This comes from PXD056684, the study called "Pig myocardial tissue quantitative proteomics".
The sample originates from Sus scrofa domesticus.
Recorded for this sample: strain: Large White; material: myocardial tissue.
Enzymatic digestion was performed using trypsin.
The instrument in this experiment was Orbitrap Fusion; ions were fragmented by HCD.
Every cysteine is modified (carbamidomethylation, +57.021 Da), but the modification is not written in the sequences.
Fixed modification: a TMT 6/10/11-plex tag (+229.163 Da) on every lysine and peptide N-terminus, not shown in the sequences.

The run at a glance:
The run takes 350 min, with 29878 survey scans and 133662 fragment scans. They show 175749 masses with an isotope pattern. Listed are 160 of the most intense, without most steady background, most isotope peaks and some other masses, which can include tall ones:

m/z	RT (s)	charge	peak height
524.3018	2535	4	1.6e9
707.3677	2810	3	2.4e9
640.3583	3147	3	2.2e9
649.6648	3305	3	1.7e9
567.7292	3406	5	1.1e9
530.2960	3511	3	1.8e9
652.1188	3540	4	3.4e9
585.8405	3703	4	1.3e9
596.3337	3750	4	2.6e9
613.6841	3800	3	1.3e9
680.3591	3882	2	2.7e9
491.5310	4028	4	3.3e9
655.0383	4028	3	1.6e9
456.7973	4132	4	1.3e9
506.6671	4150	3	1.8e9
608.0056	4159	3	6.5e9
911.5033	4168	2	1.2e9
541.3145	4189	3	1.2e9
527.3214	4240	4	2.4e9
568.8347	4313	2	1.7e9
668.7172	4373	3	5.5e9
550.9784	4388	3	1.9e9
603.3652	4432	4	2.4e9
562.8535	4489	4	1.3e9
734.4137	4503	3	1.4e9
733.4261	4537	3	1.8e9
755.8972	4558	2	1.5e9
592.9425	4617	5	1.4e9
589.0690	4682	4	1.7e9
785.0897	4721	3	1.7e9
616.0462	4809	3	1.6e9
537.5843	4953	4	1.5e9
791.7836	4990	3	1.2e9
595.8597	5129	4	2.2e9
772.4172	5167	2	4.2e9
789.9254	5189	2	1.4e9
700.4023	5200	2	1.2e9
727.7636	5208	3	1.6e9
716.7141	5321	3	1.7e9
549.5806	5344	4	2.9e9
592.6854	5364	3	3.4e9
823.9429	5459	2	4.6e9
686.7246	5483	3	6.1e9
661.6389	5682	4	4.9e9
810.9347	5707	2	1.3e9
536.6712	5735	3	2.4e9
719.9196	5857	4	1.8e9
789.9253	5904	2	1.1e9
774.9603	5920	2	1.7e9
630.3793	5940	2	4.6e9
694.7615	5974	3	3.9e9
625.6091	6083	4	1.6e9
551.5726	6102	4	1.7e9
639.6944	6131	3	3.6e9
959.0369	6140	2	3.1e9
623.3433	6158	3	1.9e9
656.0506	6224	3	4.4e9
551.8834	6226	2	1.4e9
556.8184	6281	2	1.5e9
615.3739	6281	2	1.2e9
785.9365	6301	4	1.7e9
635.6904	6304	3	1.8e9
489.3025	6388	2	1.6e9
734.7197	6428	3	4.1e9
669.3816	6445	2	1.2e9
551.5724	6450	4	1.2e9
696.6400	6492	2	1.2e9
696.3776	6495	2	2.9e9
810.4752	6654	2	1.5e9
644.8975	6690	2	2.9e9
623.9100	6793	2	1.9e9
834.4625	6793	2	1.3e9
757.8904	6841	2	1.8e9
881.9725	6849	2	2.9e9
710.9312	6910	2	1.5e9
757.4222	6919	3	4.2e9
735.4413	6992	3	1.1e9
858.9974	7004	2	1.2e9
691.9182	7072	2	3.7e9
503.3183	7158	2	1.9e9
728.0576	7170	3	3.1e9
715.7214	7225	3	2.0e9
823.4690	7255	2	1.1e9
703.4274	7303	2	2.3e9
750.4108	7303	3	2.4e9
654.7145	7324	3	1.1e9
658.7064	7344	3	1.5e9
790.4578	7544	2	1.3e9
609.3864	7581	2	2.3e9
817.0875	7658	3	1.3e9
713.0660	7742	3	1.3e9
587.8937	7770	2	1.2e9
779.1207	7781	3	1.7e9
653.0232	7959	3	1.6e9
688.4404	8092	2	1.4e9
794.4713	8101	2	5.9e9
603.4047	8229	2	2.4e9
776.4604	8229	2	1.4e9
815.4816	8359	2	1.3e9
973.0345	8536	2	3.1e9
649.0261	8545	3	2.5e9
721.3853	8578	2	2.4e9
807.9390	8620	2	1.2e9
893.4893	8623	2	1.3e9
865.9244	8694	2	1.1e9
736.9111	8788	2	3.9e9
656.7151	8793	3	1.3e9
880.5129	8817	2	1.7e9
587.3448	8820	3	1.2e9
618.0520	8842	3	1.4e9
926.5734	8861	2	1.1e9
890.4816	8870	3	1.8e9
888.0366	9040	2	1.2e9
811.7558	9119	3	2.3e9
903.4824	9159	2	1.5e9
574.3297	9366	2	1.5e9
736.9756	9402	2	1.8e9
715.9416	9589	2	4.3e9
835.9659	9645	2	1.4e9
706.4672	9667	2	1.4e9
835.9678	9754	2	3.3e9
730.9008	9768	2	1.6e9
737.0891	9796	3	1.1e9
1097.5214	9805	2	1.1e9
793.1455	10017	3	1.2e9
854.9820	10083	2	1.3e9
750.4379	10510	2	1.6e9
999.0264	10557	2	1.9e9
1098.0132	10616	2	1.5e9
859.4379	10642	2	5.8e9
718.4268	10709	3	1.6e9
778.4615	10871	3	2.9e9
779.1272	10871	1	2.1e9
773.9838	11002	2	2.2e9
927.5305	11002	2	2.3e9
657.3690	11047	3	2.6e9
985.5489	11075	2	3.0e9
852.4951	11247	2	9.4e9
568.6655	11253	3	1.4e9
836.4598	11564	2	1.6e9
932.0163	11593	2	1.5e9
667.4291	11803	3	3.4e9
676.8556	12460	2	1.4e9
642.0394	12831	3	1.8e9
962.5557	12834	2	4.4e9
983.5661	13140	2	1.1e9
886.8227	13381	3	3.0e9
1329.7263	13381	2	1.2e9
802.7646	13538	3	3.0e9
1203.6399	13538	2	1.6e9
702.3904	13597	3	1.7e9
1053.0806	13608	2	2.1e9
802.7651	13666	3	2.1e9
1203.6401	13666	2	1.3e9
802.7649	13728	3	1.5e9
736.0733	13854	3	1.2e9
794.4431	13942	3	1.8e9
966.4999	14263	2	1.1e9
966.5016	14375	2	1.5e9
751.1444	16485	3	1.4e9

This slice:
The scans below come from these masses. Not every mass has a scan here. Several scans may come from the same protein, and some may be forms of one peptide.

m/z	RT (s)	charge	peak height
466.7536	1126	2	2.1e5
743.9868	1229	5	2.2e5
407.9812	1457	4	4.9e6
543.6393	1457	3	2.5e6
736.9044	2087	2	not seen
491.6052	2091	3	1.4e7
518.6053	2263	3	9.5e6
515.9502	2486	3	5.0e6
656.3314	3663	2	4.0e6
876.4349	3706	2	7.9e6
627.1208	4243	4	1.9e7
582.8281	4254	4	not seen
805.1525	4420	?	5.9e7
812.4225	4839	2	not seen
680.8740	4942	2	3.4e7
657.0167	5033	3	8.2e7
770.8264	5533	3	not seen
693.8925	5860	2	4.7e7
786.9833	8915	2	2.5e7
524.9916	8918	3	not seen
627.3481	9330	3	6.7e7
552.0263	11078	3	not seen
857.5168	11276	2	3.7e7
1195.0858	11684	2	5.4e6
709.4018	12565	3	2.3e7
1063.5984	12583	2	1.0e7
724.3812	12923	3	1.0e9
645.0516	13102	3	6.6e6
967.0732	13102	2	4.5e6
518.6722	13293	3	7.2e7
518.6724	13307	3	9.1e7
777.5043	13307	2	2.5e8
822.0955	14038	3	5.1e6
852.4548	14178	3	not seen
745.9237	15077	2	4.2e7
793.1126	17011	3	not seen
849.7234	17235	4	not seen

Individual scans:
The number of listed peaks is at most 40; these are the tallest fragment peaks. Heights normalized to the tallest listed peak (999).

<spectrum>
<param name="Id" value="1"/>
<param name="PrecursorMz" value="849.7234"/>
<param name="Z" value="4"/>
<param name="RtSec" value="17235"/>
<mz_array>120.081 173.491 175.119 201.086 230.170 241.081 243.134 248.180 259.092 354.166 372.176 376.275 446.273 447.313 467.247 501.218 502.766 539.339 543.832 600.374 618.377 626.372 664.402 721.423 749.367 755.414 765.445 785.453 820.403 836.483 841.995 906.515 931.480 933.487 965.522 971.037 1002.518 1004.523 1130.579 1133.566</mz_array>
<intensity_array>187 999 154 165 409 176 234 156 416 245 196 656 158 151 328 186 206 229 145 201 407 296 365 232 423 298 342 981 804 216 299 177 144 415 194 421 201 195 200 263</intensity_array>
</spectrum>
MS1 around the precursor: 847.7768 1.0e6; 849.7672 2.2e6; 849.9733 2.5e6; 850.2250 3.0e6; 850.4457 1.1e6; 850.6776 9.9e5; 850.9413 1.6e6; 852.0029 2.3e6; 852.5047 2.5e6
Possible peptides:
1. KLEEQLQGGQIEEVILQAENELSLAR	99%
Source protein: NADH dehydrogenase [ubiquinone] 1 alpha subcomplex subunit 5 (NDUFA5, A0A8D0UWW0)
Identified fragments:
* 175.119 = y1
* 230.170 = cleaved tag
* 354.166 = internal LEE-18
* 372.176 = internal LEE
* 446.273 = y4
* 543.832 = b5^2
* 600.374 = b6^2
* 664.402 = b7^2
* 721.423 = b9^2
* 785.453 = b10^2
* 841.995 = b11^2
* 906.515 = b12^2
* 931.480 = y8
* 971.037 = b13^2
* 1002.518 = y9
* 1130.579 = y10

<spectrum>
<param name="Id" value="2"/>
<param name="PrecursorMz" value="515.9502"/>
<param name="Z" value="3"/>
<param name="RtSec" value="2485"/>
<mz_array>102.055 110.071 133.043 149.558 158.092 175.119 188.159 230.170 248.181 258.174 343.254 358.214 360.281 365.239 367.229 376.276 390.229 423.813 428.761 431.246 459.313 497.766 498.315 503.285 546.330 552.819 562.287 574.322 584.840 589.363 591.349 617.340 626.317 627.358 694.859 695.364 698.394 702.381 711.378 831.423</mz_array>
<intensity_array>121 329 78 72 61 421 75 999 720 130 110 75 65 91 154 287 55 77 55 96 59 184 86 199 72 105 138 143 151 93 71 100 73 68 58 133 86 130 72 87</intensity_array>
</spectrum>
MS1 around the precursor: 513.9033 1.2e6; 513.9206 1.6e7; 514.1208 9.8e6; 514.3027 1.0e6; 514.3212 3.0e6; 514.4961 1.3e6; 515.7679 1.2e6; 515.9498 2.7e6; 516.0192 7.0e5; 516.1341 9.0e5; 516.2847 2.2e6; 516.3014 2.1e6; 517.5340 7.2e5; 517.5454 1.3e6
Possible peptides:
1. LCAQEAEALRR	99%
Source protein: IF rod domain-containing protein (A0A8D1IC22)
Identified fragments:
* 102.055 = imm. E
* 133.043 = imm. C(cam)
* 158.092 = y1-17
* 175.119 = y1
* 230.170 = cleaved tag
* 258.174 = y4^2
* 343.254 = b1
* 358.214 = y6^2
* 498.315 = y4-17
* 503.285 = b2
* 546.330 = a3
* 574.322 = b3
* 627.358 = y5-17
* 698.394 = y6-17
* 702.381 = b4
* 831.423 = b5

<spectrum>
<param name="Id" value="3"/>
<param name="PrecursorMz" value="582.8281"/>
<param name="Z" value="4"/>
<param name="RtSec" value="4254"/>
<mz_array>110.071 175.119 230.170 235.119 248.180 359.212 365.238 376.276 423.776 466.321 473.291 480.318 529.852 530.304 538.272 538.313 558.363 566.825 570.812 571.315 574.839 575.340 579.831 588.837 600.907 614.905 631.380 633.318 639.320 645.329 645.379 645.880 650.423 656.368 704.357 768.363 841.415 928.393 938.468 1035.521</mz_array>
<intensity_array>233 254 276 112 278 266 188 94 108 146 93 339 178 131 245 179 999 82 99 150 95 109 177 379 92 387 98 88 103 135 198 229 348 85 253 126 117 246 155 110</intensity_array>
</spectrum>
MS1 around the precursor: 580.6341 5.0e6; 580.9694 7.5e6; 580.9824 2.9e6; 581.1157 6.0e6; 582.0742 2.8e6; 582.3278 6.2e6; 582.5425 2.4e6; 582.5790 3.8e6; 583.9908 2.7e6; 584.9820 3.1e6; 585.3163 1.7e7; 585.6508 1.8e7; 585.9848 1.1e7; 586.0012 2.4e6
Possible peptides:
1. KTTGLVGLAVCETPHER isolated at M+2	99%
Source protein: NADH dehydrogenase [ubiquinone] 1 alpha subcomplex subunit 5 (NDUFA5, A0A8D0UWW0)
Identified fragments:
* 110.071 = imm. H
* 175.119 = y1
* 230.170 = cleaved tag
* 235.119 = internal PH
* 423.776 = b4^2
* 480.318 = b5^2
* 529.852 = b6^2
* 538.272 = y4
* 558.363 = b7^2
* 614.905 = b8^2
* 639.320 = y5
* 650.423 = b9^2
* 768.363 = y6
* 928.393 = y7

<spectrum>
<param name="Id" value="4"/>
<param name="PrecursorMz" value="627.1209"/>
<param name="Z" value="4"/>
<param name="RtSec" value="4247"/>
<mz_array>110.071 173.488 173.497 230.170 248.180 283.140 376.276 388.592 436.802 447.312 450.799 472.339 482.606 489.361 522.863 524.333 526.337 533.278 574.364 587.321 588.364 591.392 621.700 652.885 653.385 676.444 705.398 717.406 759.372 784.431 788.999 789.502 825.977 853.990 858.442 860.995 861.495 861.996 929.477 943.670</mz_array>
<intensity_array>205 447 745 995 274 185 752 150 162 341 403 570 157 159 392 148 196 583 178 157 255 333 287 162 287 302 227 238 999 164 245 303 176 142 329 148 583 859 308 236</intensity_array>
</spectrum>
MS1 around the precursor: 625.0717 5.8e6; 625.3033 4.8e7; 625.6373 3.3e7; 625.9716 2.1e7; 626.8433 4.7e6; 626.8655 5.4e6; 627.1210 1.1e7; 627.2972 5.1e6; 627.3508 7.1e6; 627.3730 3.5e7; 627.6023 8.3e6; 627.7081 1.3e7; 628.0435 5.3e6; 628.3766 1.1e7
Possible peptides:
1. DSTPEVAPQGLHTPLKK	99%
Source protein: IF rod domain-containing protein (A0A8D1IC22)
Identified fragments:
* 110.071 = imm. H
* 230.170 = cleaved tag
* 283.140 = internal PQG
* 376.276 = y1
* 472.339 = y4^2
* 522.863 = y5^2
* 526.337 = y10^3
* 533.278 = b3
* 591.392 = y6^2
* 676.444 = y8^2
* 759.372 = b5
* 788.999 = y10^2
* 789.502 = y10^2 isotope
* 858.442 = b6
* 929.477 = b7
* 943.670 = y4

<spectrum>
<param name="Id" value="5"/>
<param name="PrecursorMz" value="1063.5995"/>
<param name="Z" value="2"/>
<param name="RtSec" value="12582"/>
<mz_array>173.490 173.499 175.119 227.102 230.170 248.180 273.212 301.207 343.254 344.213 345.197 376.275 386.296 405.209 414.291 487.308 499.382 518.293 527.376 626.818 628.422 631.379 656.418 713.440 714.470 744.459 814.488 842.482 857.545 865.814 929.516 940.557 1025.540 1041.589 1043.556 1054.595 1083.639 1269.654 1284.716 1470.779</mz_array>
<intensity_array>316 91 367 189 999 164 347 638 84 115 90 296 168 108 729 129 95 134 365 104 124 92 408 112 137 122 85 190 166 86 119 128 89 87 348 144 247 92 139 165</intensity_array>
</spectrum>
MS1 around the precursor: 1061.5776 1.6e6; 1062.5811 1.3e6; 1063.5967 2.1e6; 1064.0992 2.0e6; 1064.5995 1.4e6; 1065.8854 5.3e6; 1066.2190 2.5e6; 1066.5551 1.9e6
Possible peptides:
1. ALLEGESNPEILILTER	99%
Source protein: IF rod domain-containing protein (A0A8D1IC22)
Identified fragments:
* 175.119 = y1
* 227.102 = internal PE
* 230.170 = cleaved tag
* 273.212 = a1
* 301.207 = b1
* 386.296 = a2
* 405.209 = y3
* 414.291 = b2
* 499.382 = a3
* 518.293 = y4
* 527.376 = b3
* 628.422 = a4
* 631.379 = y5
* 656.418 = b4
* 713.440 = b5
* 744.459 = y6
* 814.488 = a6
* 842.482 = b6
* 857.545 = y7
* 929.516 = b7
* 1025.540 = b8-18
* 1043.556 = b8
* 1054.595 = precursor-18^2
* 1083.639 = y9
* 1269.654 = b10
* 1284.716 = y11
* 1470.779 = y13

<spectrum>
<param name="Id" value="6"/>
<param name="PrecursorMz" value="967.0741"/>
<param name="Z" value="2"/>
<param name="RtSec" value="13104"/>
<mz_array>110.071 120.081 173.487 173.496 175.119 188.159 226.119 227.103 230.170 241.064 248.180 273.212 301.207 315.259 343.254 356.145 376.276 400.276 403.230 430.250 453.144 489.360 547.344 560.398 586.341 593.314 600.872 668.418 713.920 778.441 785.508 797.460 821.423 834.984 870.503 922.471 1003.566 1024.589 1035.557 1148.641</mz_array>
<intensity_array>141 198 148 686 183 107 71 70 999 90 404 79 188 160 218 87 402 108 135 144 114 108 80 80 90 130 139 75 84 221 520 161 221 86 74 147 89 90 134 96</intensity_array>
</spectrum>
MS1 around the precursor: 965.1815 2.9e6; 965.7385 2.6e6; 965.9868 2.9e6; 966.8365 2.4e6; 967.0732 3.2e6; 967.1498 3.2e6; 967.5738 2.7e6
Possible peptides:
1. AEYLDTLIPQALK	99%
Source protein: Metalloendopeptidase OMA1, mitochondrial (OMA1, I3LV41)
Identified fragments:
* 230.170 = cleaved tag
* 273.212 = a1
* 301.207 = b1
* 376.276 = y1
* 430.250 = b2
* 489.360 = y2
* 560.398 = y3
* 593.314 = b3
* 785.508 = y5
* 821.423 = b5
* 922.471 = b6
* 1035.557 = b7
* 1148.641 = b8

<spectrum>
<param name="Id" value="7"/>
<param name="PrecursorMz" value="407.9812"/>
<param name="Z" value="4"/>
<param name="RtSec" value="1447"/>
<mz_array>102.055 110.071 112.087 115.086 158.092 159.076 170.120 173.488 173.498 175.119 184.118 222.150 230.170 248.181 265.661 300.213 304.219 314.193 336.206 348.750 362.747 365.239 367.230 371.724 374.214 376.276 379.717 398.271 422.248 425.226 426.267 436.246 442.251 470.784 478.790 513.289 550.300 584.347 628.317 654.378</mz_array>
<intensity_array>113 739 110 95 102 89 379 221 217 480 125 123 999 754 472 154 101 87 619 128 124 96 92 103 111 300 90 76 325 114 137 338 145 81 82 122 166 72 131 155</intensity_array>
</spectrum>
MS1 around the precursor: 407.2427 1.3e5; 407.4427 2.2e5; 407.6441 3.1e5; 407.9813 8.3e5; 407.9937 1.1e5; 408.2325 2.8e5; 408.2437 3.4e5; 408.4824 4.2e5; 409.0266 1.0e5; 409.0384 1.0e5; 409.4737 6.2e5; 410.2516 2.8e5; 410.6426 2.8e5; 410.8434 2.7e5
Possible peptides:
1. GRLDAELDAQRR	99%
Source protein: IF rod domain-containing protein (A0A8D1IC22)
Identified fragments:
* 102.055 = imm. E
* 112.087 = imm. R-17
* 158.092 = y1-17
* 175.119 = y1
* 222.150 = b2^2
* 230.170 = cleaved tag
* 265.661 = y4^2
* 314.193 = y2-17
* 336.206 = b4^2
* 371.724 = b5^2
* 379.717 = y6^2
* 426.267 = b2-17
* 436.246 = b6^2
* 442.251 = y3-17
* 513.289 = y4-17
* 550.300 = b8^2
* 628.317 = y5-17
* 654.378 = b4-17

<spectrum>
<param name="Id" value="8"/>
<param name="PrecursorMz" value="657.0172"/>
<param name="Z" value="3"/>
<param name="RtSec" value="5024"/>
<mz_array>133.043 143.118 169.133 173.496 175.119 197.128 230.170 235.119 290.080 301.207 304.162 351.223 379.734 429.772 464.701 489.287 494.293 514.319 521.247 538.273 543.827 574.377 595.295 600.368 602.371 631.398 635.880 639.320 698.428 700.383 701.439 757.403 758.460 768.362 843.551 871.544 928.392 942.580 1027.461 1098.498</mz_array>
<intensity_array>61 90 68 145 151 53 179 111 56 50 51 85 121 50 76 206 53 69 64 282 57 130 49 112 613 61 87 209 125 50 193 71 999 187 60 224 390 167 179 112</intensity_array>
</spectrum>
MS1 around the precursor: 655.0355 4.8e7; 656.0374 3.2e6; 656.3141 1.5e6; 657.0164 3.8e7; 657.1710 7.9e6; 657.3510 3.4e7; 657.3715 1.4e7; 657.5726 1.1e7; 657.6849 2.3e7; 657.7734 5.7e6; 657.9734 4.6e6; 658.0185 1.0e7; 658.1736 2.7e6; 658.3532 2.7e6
Possible peptides:
1. TTGLVGLAVCETPHER	99%
Source protein: NADH dehydrogenase [ubiquinone] 1 alpha subcomplex subunit 5 (NDUFA5, A0A8D0UWW0)
Identified fragments:
* 133.043 = imm. C(cam)
* 175.119 = y1
* 230.170 = cleaved tag
* 235.119 = internal PH
* 290.080 = internal CE
* 304.162 = y2
* 464.701 = y7^2
* 489.287 = b3
* 521.247 = y4-17
* 538.273 = y4
* 574.377 = a4
* 602.371 = b4
* 639.320 = y5
* 701.439 = b5
* 758.460 = b6
* 768.362 = y6
* 843.551 = a7
* 871.544 = b7
* 928.392 = y7
* 942.580 = b8
* 1027.461 = y8
* 1098.498 = y9

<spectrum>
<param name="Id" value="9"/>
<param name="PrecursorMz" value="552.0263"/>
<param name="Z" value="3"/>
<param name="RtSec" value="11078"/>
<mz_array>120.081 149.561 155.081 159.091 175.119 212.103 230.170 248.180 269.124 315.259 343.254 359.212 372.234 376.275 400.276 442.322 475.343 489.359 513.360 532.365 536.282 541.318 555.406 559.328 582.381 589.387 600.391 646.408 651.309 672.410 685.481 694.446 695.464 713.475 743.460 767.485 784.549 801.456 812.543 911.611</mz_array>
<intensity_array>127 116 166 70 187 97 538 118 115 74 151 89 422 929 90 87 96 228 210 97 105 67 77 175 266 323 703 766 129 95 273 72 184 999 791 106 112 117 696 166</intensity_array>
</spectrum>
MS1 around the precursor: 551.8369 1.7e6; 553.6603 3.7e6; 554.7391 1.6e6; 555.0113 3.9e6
Possible peptides:
1. LGLSLVVPGGGVK	99%
Source protein: Gamma-soluble NSF attachment protein (A0A8D1I8B4)
Identified fragments:
* 155.081 = internal PG
* 212.103 = internal PGG
* 230.170 = cleaved tag
* 269.124 = internal PGGG
* 315.259 = a1
* 343.254 = b1
* 372.234 = y6^2
* 376.275 = y1
* 400.276 = b2
* 475.343 = y2
* 513.360 = b3
* 532.365 = y3
* 582.381 = b4-18
* 589.387 = y4
* 600.391 = b4
* 646.408 = y5
* 685.481 = a5
* 695.464 = b5-18
* 713.475 = b5
* 743.460 = y6
* 784.549 = a6
* 812.543 = b6
* 911.611 = b7

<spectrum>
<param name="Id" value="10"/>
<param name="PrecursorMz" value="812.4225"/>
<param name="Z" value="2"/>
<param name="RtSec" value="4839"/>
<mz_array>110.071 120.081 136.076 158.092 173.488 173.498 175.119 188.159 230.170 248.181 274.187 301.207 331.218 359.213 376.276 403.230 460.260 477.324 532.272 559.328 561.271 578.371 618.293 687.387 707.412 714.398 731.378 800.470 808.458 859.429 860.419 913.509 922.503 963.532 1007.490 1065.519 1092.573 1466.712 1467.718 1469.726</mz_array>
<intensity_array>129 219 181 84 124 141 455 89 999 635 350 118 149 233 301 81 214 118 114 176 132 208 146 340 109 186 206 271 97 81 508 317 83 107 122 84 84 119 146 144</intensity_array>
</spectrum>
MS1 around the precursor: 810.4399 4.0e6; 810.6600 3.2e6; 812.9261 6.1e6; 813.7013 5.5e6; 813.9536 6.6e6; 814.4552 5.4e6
Possible peptides:
1. ETVQLYEEEVR	99%
Source protein: IF rod domain-containing protein (A0A8D1IC22)
Identified fragments:
* 136.076 = imm. Y
* 158.092 = y1-17
* 175.119 = y1
* 230.170 = cleaved tag
* 274.187 = y2
* 331.218 = a1
* 359.213 = b1
* 403.230 = y3
* 460.260 = b2
* 532.272 = y4
* 559.328 = b3
* 687.387 = b4
* 800.470 = b5
* 963.532 = b6
* 1065.519 = y8
* 1092.573 = b7

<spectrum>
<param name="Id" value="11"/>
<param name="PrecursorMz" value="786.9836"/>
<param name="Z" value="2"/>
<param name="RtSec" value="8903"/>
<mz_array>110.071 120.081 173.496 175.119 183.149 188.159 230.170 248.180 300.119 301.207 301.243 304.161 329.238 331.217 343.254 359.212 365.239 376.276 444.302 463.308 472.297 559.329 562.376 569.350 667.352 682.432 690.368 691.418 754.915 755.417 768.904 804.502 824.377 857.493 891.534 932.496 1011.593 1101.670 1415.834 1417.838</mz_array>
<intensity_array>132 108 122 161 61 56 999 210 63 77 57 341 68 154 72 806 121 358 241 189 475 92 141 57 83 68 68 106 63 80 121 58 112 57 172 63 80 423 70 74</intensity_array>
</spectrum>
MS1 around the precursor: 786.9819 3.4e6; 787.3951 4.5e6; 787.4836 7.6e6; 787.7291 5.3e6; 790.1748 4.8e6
Possible peptides:
1. EIPISLEVSK	99%
Source protein: IF rod domain-containing protein (A0A8D1IC22)
Identified fragments:
* 230.170 = cleaved tag
* 331.217 = a1
* 359.212 = b1
* 376.276 = y1
* 444.302 = a2
* 463.308 = y2
* 472.297 = b2
* 562.376 = y3
* 569.350 = b3
* 682.432 = b4
* 691.418 = y4
* 804.502 = y5
* 891.534 = y6
* 1011.593 = b7
* 1101.670 = y8

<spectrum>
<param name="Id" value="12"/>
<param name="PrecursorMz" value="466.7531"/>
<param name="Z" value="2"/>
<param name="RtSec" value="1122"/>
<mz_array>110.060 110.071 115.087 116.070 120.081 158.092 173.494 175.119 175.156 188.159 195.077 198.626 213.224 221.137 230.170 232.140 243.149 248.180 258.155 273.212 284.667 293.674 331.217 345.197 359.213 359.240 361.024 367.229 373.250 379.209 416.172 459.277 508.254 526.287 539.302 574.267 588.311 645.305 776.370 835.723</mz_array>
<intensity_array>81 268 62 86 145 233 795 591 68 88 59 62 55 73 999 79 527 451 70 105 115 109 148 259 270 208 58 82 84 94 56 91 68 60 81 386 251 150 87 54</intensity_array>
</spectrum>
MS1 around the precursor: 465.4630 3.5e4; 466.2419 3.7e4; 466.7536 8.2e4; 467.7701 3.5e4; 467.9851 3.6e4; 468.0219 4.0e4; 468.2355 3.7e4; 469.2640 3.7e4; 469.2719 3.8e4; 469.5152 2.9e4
Possible peptides: no reliable match

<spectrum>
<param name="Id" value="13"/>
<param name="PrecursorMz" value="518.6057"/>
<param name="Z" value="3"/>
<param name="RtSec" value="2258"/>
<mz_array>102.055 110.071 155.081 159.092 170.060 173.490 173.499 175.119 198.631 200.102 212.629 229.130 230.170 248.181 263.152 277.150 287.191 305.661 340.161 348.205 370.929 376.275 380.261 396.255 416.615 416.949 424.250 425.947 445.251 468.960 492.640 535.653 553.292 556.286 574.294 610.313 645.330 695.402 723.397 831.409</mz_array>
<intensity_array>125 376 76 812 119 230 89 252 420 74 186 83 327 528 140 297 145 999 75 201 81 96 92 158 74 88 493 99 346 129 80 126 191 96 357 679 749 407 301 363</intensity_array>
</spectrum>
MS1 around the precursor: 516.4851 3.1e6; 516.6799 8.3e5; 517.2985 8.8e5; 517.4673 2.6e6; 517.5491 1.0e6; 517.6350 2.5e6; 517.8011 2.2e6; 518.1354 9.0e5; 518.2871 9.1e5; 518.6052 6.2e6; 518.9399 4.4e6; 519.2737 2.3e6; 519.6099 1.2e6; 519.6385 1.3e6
Possible peptides:
1. GHEGLWAEAQAR	99%
Source protein: IF rod domain-containing protein (A0A8D1IC22)
Identified fragments:
* 102.055 = imm. E
* 110.071 = imm. H
* 159.092 = imm. W
* 175.119 = y1
* 200.102 = internal AQ
* 212.629 = b2^2
* 229.130 = y2-17
* 230.170 = cleaved tag
* 277.150 = b3^2
* 287.191 = b1
* 305.661 = b4^2
* 396.255 = a2
* 424.250 = b2
* 445.251 = y4
* 553.292 = b3
* 556.286 = y5-18
* 574.294 = y5
* 610.313 = b4
* 645.330 = y6
* 695.402 = a5
* 723.397 = b5
* 831.409 = y7

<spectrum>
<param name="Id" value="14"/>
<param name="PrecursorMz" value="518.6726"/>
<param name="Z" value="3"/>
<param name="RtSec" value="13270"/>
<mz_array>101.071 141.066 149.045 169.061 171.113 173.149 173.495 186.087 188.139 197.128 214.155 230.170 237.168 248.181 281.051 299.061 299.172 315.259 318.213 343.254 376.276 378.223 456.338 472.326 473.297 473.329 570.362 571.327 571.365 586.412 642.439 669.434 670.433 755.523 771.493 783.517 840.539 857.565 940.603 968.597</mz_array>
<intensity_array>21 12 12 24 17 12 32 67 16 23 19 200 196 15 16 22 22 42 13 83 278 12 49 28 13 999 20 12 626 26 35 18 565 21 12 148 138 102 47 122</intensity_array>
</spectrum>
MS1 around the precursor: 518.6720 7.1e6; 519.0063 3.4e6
Possible peptides:
1. ILDVLGQIPK	99%
Source protein: NADH dehydrogenase [ubiquinone] 1 alpha subcomplex subunit 5 (NDUFA5, A0A8D0UWW0)
Identified fragments:
* 101.071 = imm. Q
* 171.113 = internal LG
* 186.087 = internal GQ
* 230.170 = cleaved tag
* 237.168 = y2^2
* 299.172 = internal LGQ
* 315.259 = a1
* 343.254 = b1
* 376.276 = y1
* 456.338 = b2
* 473.329 = y2
* 571.365 = b3
* 586.412 = y3
* 642.439 = a4
* 670.433 = b4
* 755.523 = a5
* 771.493 = y5
* 783.517 = b5
* 840.539 = b6
* 940.603 = a7
* 968.597 = b7

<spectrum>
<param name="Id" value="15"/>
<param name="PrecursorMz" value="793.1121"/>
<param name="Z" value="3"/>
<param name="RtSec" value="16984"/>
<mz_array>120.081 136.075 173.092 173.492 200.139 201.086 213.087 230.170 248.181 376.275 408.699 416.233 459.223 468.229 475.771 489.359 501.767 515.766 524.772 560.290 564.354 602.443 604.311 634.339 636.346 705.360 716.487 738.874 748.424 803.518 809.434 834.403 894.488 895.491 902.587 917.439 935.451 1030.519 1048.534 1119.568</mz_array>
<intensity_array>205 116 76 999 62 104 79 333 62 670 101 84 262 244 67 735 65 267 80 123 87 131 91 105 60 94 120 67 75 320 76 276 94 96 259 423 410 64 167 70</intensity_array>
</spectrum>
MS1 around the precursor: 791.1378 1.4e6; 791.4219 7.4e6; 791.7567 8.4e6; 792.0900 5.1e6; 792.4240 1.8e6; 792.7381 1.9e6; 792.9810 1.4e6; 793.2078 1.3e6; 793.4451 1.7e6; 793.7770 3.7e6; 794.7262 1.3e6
Possible peptides:
1. ADSTTETIAENIVSNILK	99%
Source protein: IF rod domain-containing protein (A0A8D1IC22)
Identified fragments:
* 173.092 = internal AE-28
* 201.086 = internal AE
* 230.170 = cleaved tag
* 376.275 = y1
* 416.233 = b2
* 489.359 = y2
* 602.443 = y3
* 604.311 = b4
* 705.360 = b5
* 716.487 = y4
* 803.518 = y5
* 834.403 = b6
* 902.587 = y6
* 917.439 = b7-18
* 935.451 = b7
* 1030.519 = b8-18
* 1048.534 = b8
* 1119.568 = b9

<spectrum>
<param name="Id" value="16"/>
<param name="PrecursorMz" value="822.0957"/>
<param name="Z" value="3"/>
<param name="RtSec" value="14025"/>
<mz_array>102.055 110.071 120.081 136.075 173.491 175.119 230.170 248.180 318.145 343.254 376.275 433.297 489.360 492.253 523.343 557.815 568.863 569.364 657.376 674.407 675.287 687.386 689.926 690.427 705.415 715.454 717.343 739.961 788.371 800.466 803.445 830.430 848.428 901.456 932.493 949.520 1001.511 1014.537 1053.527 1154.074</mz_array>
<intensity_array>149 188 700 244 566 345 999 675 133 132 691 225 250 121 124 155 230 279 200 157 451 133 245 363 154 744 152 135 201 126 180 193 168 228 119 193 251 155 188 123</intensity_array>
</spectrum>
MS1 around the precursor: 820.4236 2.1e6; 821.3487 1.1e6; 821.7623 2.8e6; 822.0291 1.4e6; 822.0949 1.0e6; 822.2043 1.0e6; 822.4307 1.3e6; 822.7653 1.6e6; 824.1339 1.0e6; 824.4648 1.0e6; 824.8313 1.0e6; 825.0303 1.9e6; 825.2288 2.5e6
Possible peptides:
1. ANIENTESFTLLIIPECNR isolated at M+1	90%
Source protein: Titin (A0A8D1CN76)
Identified fragments:
* 102.055 = imm. E
* 120.081 = imm. F
* 175.119 = y1
* 230.170 = cleaved tag
* 657.376 = b4
* 675.287 = y5
* 788.371 = y6
* 901.456 = y7
* 1001.511 = b7
* 1014.537 = y8

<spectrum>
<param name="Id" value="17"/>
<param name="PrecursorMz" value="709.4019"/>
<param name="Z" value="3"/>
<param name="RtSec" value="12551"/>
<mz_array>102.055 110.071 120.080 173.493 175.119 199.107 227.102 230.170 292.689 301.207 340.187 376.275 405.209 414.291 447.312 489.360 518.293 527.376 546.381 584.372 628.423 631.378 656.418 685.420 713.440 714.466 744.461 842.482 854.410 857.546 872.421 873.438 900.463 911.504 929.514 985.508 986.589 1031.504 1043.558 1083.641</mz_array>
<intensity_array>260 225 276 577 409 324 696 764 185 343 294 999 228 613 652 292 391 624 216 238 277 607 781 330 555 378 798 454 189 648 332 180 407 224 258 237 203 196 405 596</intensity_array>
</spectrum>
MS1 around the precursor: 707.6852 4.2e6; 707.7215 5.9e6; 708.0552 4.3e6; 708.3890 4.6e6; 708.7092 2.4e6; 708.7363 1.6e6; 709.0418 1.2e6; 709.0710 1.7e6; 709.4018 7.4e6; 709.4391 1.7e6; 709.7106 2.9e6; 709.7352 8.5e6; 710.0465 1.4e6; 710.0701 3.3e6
The same neutral mass as scan 5, in a different charge state. Recurring here: that scan's b8, y1, y3, y4, y5, y6, y7 and y9.
Possible peptides:
1. ALLEGESNPEILILTER	99%
Source protein: IF rod domain-containing protein (A0A8D1IC22)
Identified fragments:
* 102.055 = imm. E
* 175.119 = y1
* 199.107 = internal PE-28
* 227.102 = internal PE
* 230.170 = cleaved tag
* 301.207 = b1
* 340.187 = internal PEI
* 405.209 = y3
* 414.291 = b2
* 518.293 = y4
* 527.376 = b3
* 628.423 = a4
* 631.378 = y5
* 656.418 = b4
* 713.440 = b5
* 744.461 = y6
* 842.482 = b6
* 857.546 = y7
* 911.504 = b7-18
* 929.514 = b7
* 986.589 = y8
* 1043.558 = b8
* 1083.641 = y9
Probably mixed in: APDEETLVELLTHAK, 3+, precursor 708.74. Ions: y1 376.275, y2 447.312, y3 584.372, y4 685.420, b6 872.421, b7 985.508

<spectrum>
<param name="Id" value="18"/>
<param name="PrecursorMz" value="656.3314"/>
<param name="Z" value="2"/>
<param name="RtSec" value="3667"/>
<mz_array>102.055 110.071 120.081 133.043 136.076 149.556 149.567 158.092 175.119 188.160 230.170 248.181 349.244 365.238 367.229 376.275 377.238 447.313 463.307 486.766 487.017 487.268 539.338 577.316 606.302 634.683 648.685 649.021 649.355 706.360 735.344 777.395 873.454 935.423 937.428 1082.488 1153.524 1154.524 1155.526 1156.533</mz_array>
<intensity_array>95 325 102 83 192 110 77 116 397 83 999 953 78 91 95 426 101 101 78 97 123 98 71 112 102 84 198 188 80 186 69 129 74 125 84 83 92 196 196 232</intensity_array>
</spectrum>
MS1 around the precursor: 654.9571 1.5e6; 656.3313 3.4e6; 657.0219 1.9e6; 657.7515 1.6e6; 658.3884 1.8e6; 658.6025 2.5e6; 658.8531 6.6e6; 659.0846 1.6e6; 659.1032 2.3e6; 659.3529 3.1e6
Possible peptides:
1. FAEEACSLR	99%
Source protein: IF rod domain-containing protein (A0A8D1IC22)
Identified fragments:
* 102.055 = imm. E
* 120.081 = imm. F
* 133.043 = imm. C(cam)
* 158.092 = y1-17
* 175.119 = y1
* 230.170 = cleaved tag
* 349.244 = a1
* 377.238 = b1
* 577.316 = b3
* 606.302 = y5
* 706.360 = b4
* 735.344 = y6
* 777.395 = b5
* 935.423 = y8
* 937.428 = b6

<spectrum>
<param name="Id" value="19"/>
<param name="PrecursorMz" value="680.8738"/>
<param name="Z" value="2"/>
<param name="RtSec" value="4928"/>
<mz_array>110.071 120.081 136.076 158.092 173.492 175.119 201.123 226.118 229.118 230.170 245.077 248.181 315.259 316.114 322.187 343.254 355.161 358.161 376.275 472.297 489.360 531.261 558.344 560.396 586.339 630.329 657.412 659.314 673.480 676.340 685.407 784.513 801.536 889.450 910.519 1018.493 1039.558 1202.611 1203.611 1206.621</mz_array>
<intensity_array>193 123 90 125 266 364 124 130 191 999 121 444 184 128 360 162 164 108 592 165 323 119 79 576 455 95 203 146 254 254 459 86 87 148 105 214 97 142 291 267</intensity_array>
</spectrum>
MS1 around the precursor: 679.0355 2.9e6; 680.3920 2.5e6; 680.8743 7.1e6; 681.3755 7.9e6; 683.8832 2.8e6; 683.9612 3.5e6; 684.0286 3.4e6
Possible peptides:
1. IENVPQEFR	99%
Source protein: IF rod domain-containing protein (A0A8D1IC22)
Identified fragments:
* 120.081 = imm. F
* 158.092 = y1-17
* 175.119 = y1
* 230.170 = cleaved tag
* 315.259 = a1
* 322.187 = y2
* 343.254 = b1
* 355.161 = internal PQE
* 472.297 = b2
* 558.344 = a3
* 586.339 = b3
* 657.412 = a4
* 659.314 = y5-17
* 676.340 = y5
* 685.407 = b4
* 889.450 = y7
* 910.519 = b6
* 1018.493 = y8
* 1039.558 = b7

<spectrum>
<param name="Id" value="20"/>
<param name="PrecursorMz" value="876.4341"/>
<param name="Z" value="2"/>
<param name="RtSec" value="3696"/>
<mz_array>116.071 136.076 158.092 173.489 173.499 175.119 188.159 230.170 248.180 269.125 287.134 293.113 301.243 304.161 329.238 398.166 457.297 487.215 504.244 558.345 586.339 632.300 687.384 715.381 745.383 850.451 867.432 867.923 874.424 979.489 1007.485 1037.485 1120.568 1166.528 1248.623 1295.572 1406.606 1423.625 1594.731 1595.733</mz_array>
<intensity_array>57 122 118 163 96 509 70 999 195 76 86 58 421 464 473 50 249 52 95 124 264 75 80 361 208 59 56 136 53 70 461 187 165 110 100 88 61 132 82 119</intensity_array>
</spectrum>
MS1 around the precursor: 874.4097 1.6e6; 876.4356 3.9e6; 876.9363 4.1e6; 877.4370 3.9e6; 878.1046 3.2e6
Possible peptides:
1. VQEEYELQAEER	99%
Source protein: IF rod domain-containing protein (A0A8D1IC22)
Identified fragments:
* 136.076 = imm. Y
* 158.092 = y1-17
* 175.119 = y1
* 230.170 = cleaved tag
* 287.134 = y2-17
* 293.113 = internal EY
* 301.243 = a1
* 304.161 = y2
* 329.238 = b1
* 457.297 = b2
* 487.215 = y4-17
* 504.244 = y4
* 558.345 = a3
* 586.339 = b3
* 632.300 = y5
* 687.384 = a4
* 715.381 = b4
* 745.383 = y6
* 867.432 = precursor-18^2
* 867.923 = precursor-17^2
* 874.424 = y7
* 979.489 = a6
* 1007.485 = b6
* 1037.485 = y8
* 1120.568 = b7
* 1166.528 = y9
* 1248.623 = b8
* 1295.572 = y10
* 1406.606 = y11-17
* 1423.625 = y11

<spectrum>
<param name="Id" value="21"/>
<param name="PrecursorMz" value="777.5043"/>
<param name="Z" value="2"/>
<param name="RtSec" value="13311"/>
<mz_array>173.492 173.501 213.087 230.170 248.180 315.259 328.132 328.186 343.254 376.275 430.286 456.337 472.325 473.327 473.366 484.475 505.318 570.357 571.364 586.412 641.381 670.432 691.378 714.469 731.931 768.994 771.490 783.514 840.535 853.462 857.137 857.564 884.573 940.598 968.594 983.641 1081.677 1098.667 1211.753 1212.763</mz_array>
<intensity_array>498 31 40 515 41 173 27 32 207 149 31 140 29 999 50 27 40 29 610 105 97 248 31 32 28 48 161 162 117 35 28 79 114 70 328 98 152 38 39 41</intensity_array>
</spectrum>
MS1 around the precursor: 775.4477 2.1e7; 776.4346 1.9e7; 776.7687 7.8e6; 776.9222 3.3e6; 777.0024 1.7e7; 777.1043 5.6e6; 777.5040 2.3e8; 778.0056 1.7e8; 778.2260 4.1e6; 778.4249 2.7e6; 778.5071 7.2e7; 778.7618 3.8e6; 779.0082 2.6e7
The same neutral mass as scan 14, in a different charge state. Shared peaks include scan 14's b4, b5, b6, b7, y1, y2, y3 and y5.
Possible peptides:
1. ILDVLGQIPK	99%
Source protein: NADH dehydrogenase [ubiquinone] 1 alpha subcomplex subunit 5 (NDUFA5, A0A8D0UWW0)
Identified fragments:
* 230.170 = cleaved tag
* 315.259 = a1
* 328.186 = internal LDV
* 343.254 = b1
* 376.275 = y1
* 456.337 = b2
* 473.327 = y2
* 571.364 = b3
* 586.412 = y3
* 670.432 = b4
* 714.469 = y4
* 768.994 = precursor-17^2
* 771.490 = y5
* 783.514 = b5
* 840.535 = b6
* 884.573 = y6
* 940.598 = a7
* 968.594 = b7
* 983.641 = y7
* 1081.677 = b8
* 1098.667 = y8
* 1211.753 = y9
* 1212.763 = y9 isotope

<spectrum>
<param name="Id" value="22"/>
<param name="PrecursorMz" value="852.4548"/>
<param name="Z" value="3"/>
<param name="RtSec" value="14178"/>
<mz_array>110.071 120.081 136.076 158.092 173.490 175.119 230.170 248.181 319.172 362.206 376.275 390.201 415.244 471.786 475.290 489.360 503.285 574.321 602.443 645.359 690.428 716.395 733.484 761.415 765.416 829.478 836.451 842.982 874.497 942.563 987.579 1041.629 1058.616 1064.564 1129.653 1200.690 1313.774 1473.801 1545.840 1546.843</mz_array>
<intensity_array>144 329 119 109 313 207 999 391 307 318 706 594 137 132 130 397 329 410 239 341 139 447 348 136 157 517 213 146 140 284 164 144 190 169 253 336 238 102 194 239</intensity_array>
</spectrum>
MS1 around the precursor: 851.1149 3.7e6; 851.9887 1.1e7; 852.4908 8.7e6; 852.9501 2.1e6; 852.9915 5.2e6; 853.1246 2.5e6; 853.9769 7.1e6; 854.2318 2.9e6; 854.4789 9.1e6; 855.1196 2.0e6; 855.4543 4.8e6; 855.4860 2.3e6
Possible peptides:
1. MGAVGALWYPGARQSGGSPHLGR isolated at M+1	60%
Source protein: Gamma-soluble NSF attachment protein (A0A8D1I8B4), if the peptide is right
Identified fragments:
* 110.071 = imm. H
* 136.076 = imm. Y
* 158.092 = y1-17
* 175.119 = y1
* 230.170 = cleaved tag
* 645.359 = b5
* 716.395 = b6
* 829.478 = b7

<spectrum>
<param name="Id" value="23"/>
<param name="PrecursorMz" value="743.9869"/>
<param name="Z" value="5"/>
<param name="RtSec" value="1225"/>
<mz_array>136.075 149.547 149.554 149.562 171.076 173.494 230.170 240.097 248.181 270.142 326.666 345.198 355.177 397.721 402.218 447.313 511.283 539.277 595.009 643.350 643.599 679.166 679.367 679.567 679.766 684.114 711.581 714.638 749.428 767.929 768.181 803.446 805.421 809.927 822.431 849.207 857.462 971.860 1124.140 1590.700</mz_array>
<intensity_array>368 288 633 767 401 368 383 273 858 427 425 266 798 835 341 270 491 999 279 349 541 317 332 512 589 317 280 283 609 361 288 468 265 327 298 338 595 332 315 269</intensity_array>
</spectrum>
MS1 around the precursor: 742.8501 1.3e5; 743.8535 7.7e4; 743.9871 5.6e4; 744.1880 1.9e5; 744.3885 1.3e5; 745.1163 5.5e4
Possible peptides:
1. TFLQREHQPFSLQCEAVYQ[Deamidated]ALKM[Oxidation]PYR	20%
2. TLSGHPFSQSLPSQHLSPSTLSMVEPPGGARQR	15%
3. TFLQREHQ[Deamidated]PFSLQCEAVYQALKM[Oxidation]PYR	5%
Source protein: Integrin, alpha 5 (Fibronectin receptor, alpha polypeptide) (ITGA5, A0A0B8RSQ9), if the peptide is right
Identified fragments for the leading candidate:
* 136.075 = imm. Y
* 230.170 = cleaved tag
* 857.462 = b12^2

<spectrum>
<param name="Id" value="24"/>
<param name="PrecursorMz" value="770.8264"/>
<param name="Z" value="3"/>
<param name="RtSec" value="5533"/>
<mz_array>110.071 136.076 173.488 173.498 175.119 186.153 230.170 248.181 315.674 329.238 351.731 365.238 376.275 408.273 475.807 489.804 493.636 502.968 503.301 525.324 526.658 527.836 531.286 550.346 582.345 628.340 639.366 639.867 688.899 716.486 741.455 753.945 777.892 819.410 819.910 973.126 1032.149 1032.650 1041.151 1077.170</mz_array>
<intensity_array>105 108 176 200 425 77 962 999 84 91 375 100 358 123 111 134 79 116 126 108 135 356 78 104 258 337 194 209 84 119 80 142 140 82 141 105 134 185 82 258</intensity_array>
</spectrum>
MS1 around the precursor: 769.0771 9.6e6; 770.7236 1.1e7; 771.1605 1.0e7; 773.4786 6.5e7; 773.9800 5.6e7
Possible peptides: no peptide assigned

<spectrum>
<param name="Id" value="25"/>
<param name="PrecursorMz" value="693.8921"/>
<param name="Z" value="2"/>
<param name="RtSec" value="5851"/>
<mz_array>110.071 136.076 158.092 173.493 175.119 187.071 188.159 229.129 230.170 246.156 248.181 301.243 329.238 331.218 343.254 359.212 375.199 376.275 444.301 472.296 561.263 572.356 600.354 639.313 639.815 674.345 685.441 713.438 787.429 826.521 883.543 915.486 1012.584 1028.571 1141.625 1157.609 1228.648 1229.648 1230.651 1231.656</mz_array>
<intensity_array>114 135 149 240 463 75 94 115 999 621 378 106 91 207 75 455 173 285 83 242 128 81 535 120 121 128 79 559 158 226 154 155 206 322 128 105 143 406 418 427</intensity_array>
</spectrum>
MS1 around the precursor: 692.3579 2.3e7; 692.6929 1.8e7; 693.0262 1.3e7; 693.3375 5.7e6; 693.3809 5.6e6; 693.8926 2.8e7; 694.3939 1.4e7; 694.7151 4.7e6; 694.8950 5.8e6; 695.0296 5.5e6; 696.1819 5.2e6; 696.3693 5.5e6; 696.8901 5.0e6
Possible peptides:
1. ELQLLGEEAR	99%
Source protein: IF rod domain-containing protein (A0A8D1IC22)
Identified fragments:
* 158.092 = y1-17
* 175.119 = y1
* 187.071 = internal GE
* 229.129 = y2-17
* 230.170 = cleaved tag
* 246.156 = y2
* 331.218 = a1
* 359.212 = b1
* 375.199 = y3
* 444.301 = a2
* 472.296 = b2
* 561.263 = y5
* 572.356 = a3
* 600.354 = b3
* 674.345 = y6
* 685.441 = a4
* 713.438 = b4
* 787.429 = y7
* 826.521 = b5
* 883.543 = b6
* 915.486 = y8
* 1012.584 = b7
* 1028.571 = y9
* 1141.625 = b8

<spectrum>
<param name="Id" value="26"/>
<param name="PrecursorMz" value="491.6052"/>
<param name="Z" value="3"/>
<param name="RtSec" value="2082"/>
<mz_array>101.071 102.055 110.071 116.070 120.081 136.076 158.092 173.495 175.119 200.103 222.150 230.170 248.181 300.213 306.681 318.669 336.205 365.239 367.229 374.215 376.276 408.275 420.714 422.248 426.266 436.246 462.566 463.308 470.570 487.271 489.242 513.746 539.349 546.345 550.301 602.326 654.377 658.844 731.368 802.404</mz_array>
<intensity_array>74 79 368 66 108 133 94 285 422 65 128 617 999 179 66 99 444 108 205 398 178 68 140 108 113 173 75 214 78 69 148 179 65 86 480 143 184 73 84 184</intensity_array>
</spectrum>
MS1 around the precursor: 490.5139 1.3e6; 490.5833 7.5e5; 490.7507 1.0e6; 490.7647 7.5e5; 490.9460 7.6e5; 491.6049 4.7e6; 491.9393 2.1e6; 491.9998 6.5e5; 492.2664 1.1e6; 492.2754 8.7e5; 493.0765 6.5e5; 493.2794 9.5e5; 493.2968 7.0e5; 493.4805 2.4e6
Against scan 7, this peptide measures about 156.10 Da lighter. Recurring here: that scan's b2^2, b4^2, b6^2, b8^2 and y1.
Possible peptides:
1. GRLDAELDAQR	99%
Source protein: IF rod domain-containing protein (A0A8D1IC22)
Identified fragments:
* 101.071 = imm. Q
* 102.055 = imm. E
* 158.092 = y1-17
* 175.119 = y1
* 222.150 = b2^2
* 230.170 = cleaved tag
* 336.205 = b4^2
* 374.215 = y3
* 426.266 = b2-17
* 436.246 = b6^2
* 489.242 = y4
* 539.349 = b3-17
* 550.301 = b8^2
* 602.326 = y5
* 654.377 = b4-17
* 731.368 = y6
* 802.404 = y7

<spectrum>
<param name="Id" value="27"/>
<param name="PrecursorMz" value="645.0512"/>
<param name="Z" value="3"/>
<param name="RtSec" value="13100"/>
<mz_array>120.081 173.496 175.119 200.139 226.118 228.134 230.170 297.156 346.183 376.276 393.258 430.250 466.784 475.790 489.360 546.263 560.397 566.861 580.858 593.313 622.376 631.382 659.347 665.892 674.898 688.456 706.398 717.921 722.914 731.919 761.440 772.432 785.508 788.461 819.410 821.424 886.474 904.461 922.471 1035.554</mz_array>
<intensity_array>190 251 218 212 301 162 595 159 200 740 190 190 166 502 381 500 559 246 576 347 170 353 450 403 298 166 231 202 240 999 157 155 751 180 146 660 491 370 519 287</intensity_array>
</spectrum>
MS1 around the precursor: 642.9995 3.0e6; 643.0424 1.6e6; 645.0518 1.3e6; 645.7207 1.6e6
Same neutral mass as scan 6, at another charge and at about the same time. Shared peaks include scan 6's b3, b5, b6, b7, y1, y2, y3 and y5.
Possible peptides:
1. AEYLDTLIPQALK	99%
Source protein: Metalloendopeptidase OMA1, mitochondrial (OMA1, I3LV41)
Identified fragments:
* 230.170 = cleaved tag
* 297.156 = internal PQA
* 376.276 = y1
* 393.258 = y5^2
* 430.250 = b2
* 489.360 = y2
* 560.397 = y3
* 593.313 = b3
* 688.456 = y4
* 706.398 = b4
* 785.508 = y5
* 821.424 = b5
* 904.461 = b6-18
* 922.471 = b6
* 1035.554 = b7
Probably mixed in: EKFSPLTSNLINLLAENGR, 4+, precursor 644.37. Ions: y1 175.119, y3 346.183, y5 546.263, y6 659.347, y7 772.432, y8 886.474

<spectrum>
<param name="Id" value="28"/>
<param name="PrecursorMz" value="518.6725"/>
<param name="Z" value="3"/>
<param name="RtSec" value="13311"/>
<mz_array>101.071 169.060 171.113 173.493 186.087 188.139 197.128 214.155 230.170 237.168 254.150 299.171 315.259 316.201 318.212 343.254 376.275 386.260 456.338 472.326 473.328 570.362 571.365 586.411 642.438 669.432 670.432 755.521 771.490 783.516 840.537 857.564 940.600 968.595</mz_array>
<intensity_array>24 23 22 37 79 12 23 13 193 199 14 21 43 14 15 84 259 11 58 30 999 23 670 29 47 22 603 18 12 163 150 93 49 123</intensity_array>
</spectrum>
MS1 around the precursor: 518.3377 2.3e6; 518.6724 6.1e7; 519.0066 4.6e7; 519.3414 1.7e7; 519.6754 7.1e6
The same precursor as scan 14. The peaks in common include that scan's b5, b6, b7, y1, y2, y2^2, y3 and y5.
Possible peptides:
1. ILDVLGQIPK	99%
Source protein: NADH dehydrogenase [ubiquinone] 1 alpha subcomplex subunit 5 (NDUFA5, A0A8D0UWW0)
Identified fragments:
* 101.071 = imm. Q
* 171.113 = internal LG
* 186.087 = internal GQ
* 230.170 = cleaved tag
* 237.168 = y2^2
* 299.171 = internal LGQ
* 315.259 = a1
* 343.254 = b1
* 376.275 = y1
* 456.338 = b2
* 473.328 = y2
* 571.365 = b3
* 586.411 = y3
* 642.438 = a4
* 670.432 = b4
* 755.521 = a5
* 771.490 = y5
* 783.516 = b5
* 840.537 = b6
* 940.600 = a7
* 968.595 = b7

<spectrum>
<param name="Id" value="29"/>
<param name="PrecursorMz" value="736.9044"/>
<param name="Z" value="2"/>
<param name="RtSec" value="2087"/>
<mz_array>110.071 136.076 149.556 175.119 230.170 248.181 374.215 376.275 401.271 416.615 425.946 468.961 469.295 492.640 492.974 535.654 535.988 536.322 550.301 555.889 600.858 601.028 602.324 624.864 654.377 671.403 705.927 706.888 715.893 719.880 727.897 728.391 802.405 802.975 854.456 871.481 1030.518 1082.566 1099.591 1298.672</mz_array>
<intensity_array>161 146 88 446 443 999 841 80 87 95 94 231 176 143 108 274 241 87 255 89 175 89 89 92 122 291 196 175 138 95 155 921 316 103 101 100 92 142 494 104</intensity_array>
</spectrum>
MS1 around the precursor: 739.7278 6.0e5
The same neutral mass as scan 26, at another charge and at about the same time. Shared peaks include scan 26's b8^2, y1, y3, y5 and y7.
Possible peptides:
1. GRLDAELDAQR	99%
Source protein: IF rod domain-containing protein (A0A8D1IC22)
Identified fragments:
* 175.119 = y1
* 230.170 = cleaved tag
* 374.215 = y3
* 550.301 = b8^2
* 602.324 = y5
* 654.377 = b4-17
* 671.403 = b4
* 727.897 = precursor-18^2
* 728.391 = precursor-17^2
* 802.405 = y7
* 854.456 = b6-17
* 871.481 = b6
* 1030.518 = y9
* 1082.566 = b8-17
* 1099.591 = b8

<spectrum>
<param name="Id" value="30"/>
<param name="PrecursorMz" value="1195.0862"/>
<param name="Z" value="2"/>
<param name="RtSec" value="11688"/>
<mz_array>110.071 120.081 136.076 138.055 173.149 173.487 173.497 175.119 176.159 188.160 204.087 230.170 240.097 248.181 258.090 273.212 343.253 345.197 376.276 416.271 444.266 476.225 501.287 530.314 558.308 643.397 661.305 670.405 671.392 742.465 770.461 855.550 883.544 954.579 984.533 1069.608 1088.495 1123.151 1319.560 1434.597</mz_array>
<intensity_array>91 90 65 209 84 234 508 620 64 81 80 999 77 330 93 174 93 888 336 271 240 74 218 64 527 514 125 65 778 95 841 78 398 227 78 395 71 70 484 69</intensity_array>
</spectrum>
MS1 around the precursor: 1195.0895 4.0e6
Possible peptides: no peptide assigned

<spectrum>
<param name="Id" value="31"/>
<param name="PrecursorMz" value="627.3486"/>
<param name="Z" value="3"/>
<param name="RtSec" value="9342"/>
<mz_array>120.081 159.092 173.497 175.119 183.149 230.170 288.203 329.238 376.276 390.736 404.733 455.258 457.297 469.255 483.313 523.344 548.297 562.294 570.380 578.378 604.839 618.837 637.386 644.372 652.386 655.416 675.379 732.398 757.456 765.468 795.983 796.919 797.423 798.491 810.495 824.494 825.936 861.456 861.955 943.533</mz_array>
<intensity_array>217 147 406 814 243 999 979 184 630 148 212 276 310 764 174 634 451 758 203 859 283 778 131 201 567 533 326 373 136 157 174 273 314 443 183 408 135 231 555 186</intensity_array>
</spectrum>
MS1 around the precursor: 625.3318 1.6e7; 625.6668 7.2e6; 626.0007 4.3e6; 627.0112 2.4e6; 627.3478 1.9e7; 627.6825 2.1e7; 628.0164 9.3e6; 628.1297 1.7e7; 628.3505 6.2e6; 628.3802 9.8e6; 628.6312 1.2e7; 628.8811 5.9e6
Possible peptides: no reliable match

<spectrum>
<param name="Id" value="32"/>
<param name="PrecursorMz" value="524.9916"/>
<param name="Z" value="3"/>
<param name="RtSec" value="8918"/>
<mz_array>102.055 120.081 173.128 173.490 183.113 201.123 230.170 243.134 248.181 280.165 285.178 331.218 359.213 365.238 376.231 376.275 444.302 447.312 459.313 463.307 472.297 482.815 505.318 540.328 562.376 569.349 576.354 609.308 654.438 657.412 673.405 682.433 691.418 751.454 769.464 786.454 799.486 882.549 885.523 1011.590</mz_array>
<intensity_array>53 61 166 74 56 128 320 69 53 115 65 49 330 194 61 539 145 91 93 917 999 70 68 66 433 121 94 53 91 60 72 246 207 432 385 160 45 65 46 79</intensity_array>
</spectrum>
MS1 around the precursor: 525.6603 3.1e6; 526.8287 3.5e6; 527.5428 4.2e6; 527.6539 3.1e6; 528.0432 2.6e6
Same neutral mass as scan 11, at another charge and at about the same time. Shared peaks include scan 11's b2, b3, b4, b7, y1, y2, y3 and y4.
Possible peptides:
1. EIPISLEVSK	99%
Source protein: IF rod domain-containing protein (A0A8D1IC22)
Identified fragments:
* 102.055 = imm. E
* 173.128 = internal IS-28
* 183.113 = internal IS-18
* 201.123 = internal IS
* 230.170 = cleaved tag
* 243.134 = internal LE
* 331.218 = a1
* 359.213 = b1
* 376.275 = y1
* 444.302 = a2
* 463.307 = y2
* 472.297 = b2
* 562.376 = y3
* 569.349 = b3
* 654.438 = a4
* 673.405 = y4-18
* 682.433 = b4
* 691.418 = y4
* 751.454 = b5-18
* 769.464 = b5
* 882.549 = b6
* 1011.590 = b7

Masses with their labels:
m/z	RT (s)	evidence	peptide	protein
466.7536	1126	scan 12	not assigned	-
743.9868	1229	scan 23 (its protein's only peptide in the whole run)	TFLQREHQPFSLQCEAVYQ[Deamidated]ALKM[Oxidation]PYR (only a guess)	ITGA5, if the peptide is right (rests on one peptide)
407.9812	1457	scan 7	GRLDAELDAQRR	IF rod domain-containing protein (A0A8D1IC22)
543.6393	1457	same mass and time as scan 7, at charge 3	GRLDAELDAQRR	IF rod domain-containing protein (A0A8D1IC22)
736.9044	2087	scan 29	GRLDAELDAQR	IF rod domain-containing protein (A0A8D1IC22)
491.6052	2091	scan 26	GRLDAELDAQR	IF rod domain-containing protein (A0A8D1IC22)
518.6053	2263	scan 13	GHEGLWAEAQAR	IF rod domain-containing protein (A0A8D1IC22)
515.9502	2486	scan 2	LCAQEAEALRR	IF rod domain-containing protein (A0A8D1IC22)
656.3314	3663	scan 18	FAEEACSLR	IF rod domain-containing protein (A0A8D1IC22)
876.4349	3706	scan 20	VQEEYELQAEER	IF rod domain-containing protein (A0A8D1IC22)
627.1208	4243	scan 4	DSTPEVAPQGLHTPLKK	IF rod domain-containing protein (A0A8D1IC22)
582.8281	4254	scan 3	KTTGLVGLAVCETPHER isolated at M+2	NDUFA5
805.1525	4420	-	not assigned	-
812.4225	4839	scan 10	ETVQLYEEEVR	IF rod domain-containing protein (A0A8D1IC22)
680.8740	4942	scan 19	IENVPQEFR	IF rod domain-containing protein (A0A8D1IC22)
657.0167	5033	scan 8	TTGLVGLAVCETPHER	NDUFA5
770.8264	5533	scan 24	not assigned	-
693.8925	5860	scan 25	ELQLLGEEAR	IF rod domain-containing protein (A0A8D1IC22)
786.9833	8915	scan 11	EIPISLEVSK	IF rod domain-containing protein (A0A8D1IC22)
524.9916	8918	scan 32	EIPISLEVSK	IF rod domain-containing protein (A0A8D1IC22)
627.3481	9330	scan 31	not assigned	-
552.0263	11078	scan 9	LGLSLVVPGGGVK	Gamma-soluble NSF attachment protein (A0A8D1I8B4)
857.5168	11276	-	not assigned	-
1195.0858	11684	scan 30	not assigned	-
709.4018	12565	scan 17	ALLEGESNPEILILTER	IF rod domain-containing protein (A0A8D1IC22)
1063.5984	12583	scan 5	ALLEGESNPEILILTER	IF rod domain-containing protein (A0A8D1IC22)
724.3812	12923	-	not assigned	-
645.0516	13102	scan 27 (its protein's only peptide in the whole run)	AEYLDTLIPQALK	OMA1 (rests on one peptide)
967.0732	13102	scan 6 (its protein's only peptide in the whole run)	AEYLDTLIPQALK	OMA1 (rests on one peptide)
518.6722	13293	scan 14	ILDVLGQIPK	NDUFA5
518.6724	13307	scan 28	ILDVLGQIPK	NDUFA5
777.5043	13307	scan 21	ILDVLGQIPK	NDUFA5
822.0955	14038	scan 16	ANIENTESFTLLIIPECNR isolated at M+1	Titin (A0A8D1CN76)
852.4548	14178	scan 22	MGAVGALWYPGARQSGGSPHLGR isolated at M+1 (uncertain)	Gamma-soluble NSF attachment protein (A0A8D1I8B4), if the peptide is right
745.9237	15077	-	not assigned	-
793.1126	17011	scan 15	ADSTTETIAENIVSNILK	IF rod domain-containing protein (A0A8D1IC22)
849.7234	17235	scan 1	KLEEQLQGGQIEEVILQAENELSLAR	NDUFA5

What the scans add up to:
- Scans 1, 3, 8, 14, 21 and 28: 4 peptides of NADH dehydrogenase [ubiquinone] 1 alpha subcomplex subunit 5 (NDUFA5, A0A8D0UWW0). These scans cover residues 7-23, 31-40 and 67-92 of its 117 residues.
- Scans 2, 4, 5, 7, 10, 11, 13, 15, 17, 18, 19, 20, 25, 26, 29 and 32: 13 peptides of IF rod domain-containing protein (A0A8D1IC22). These scans cover residues 48-68, 94-103, 107-118, 197-207, 229-239, 258-269, 313-338, 565-591 and 621-638 of its 1561 residues.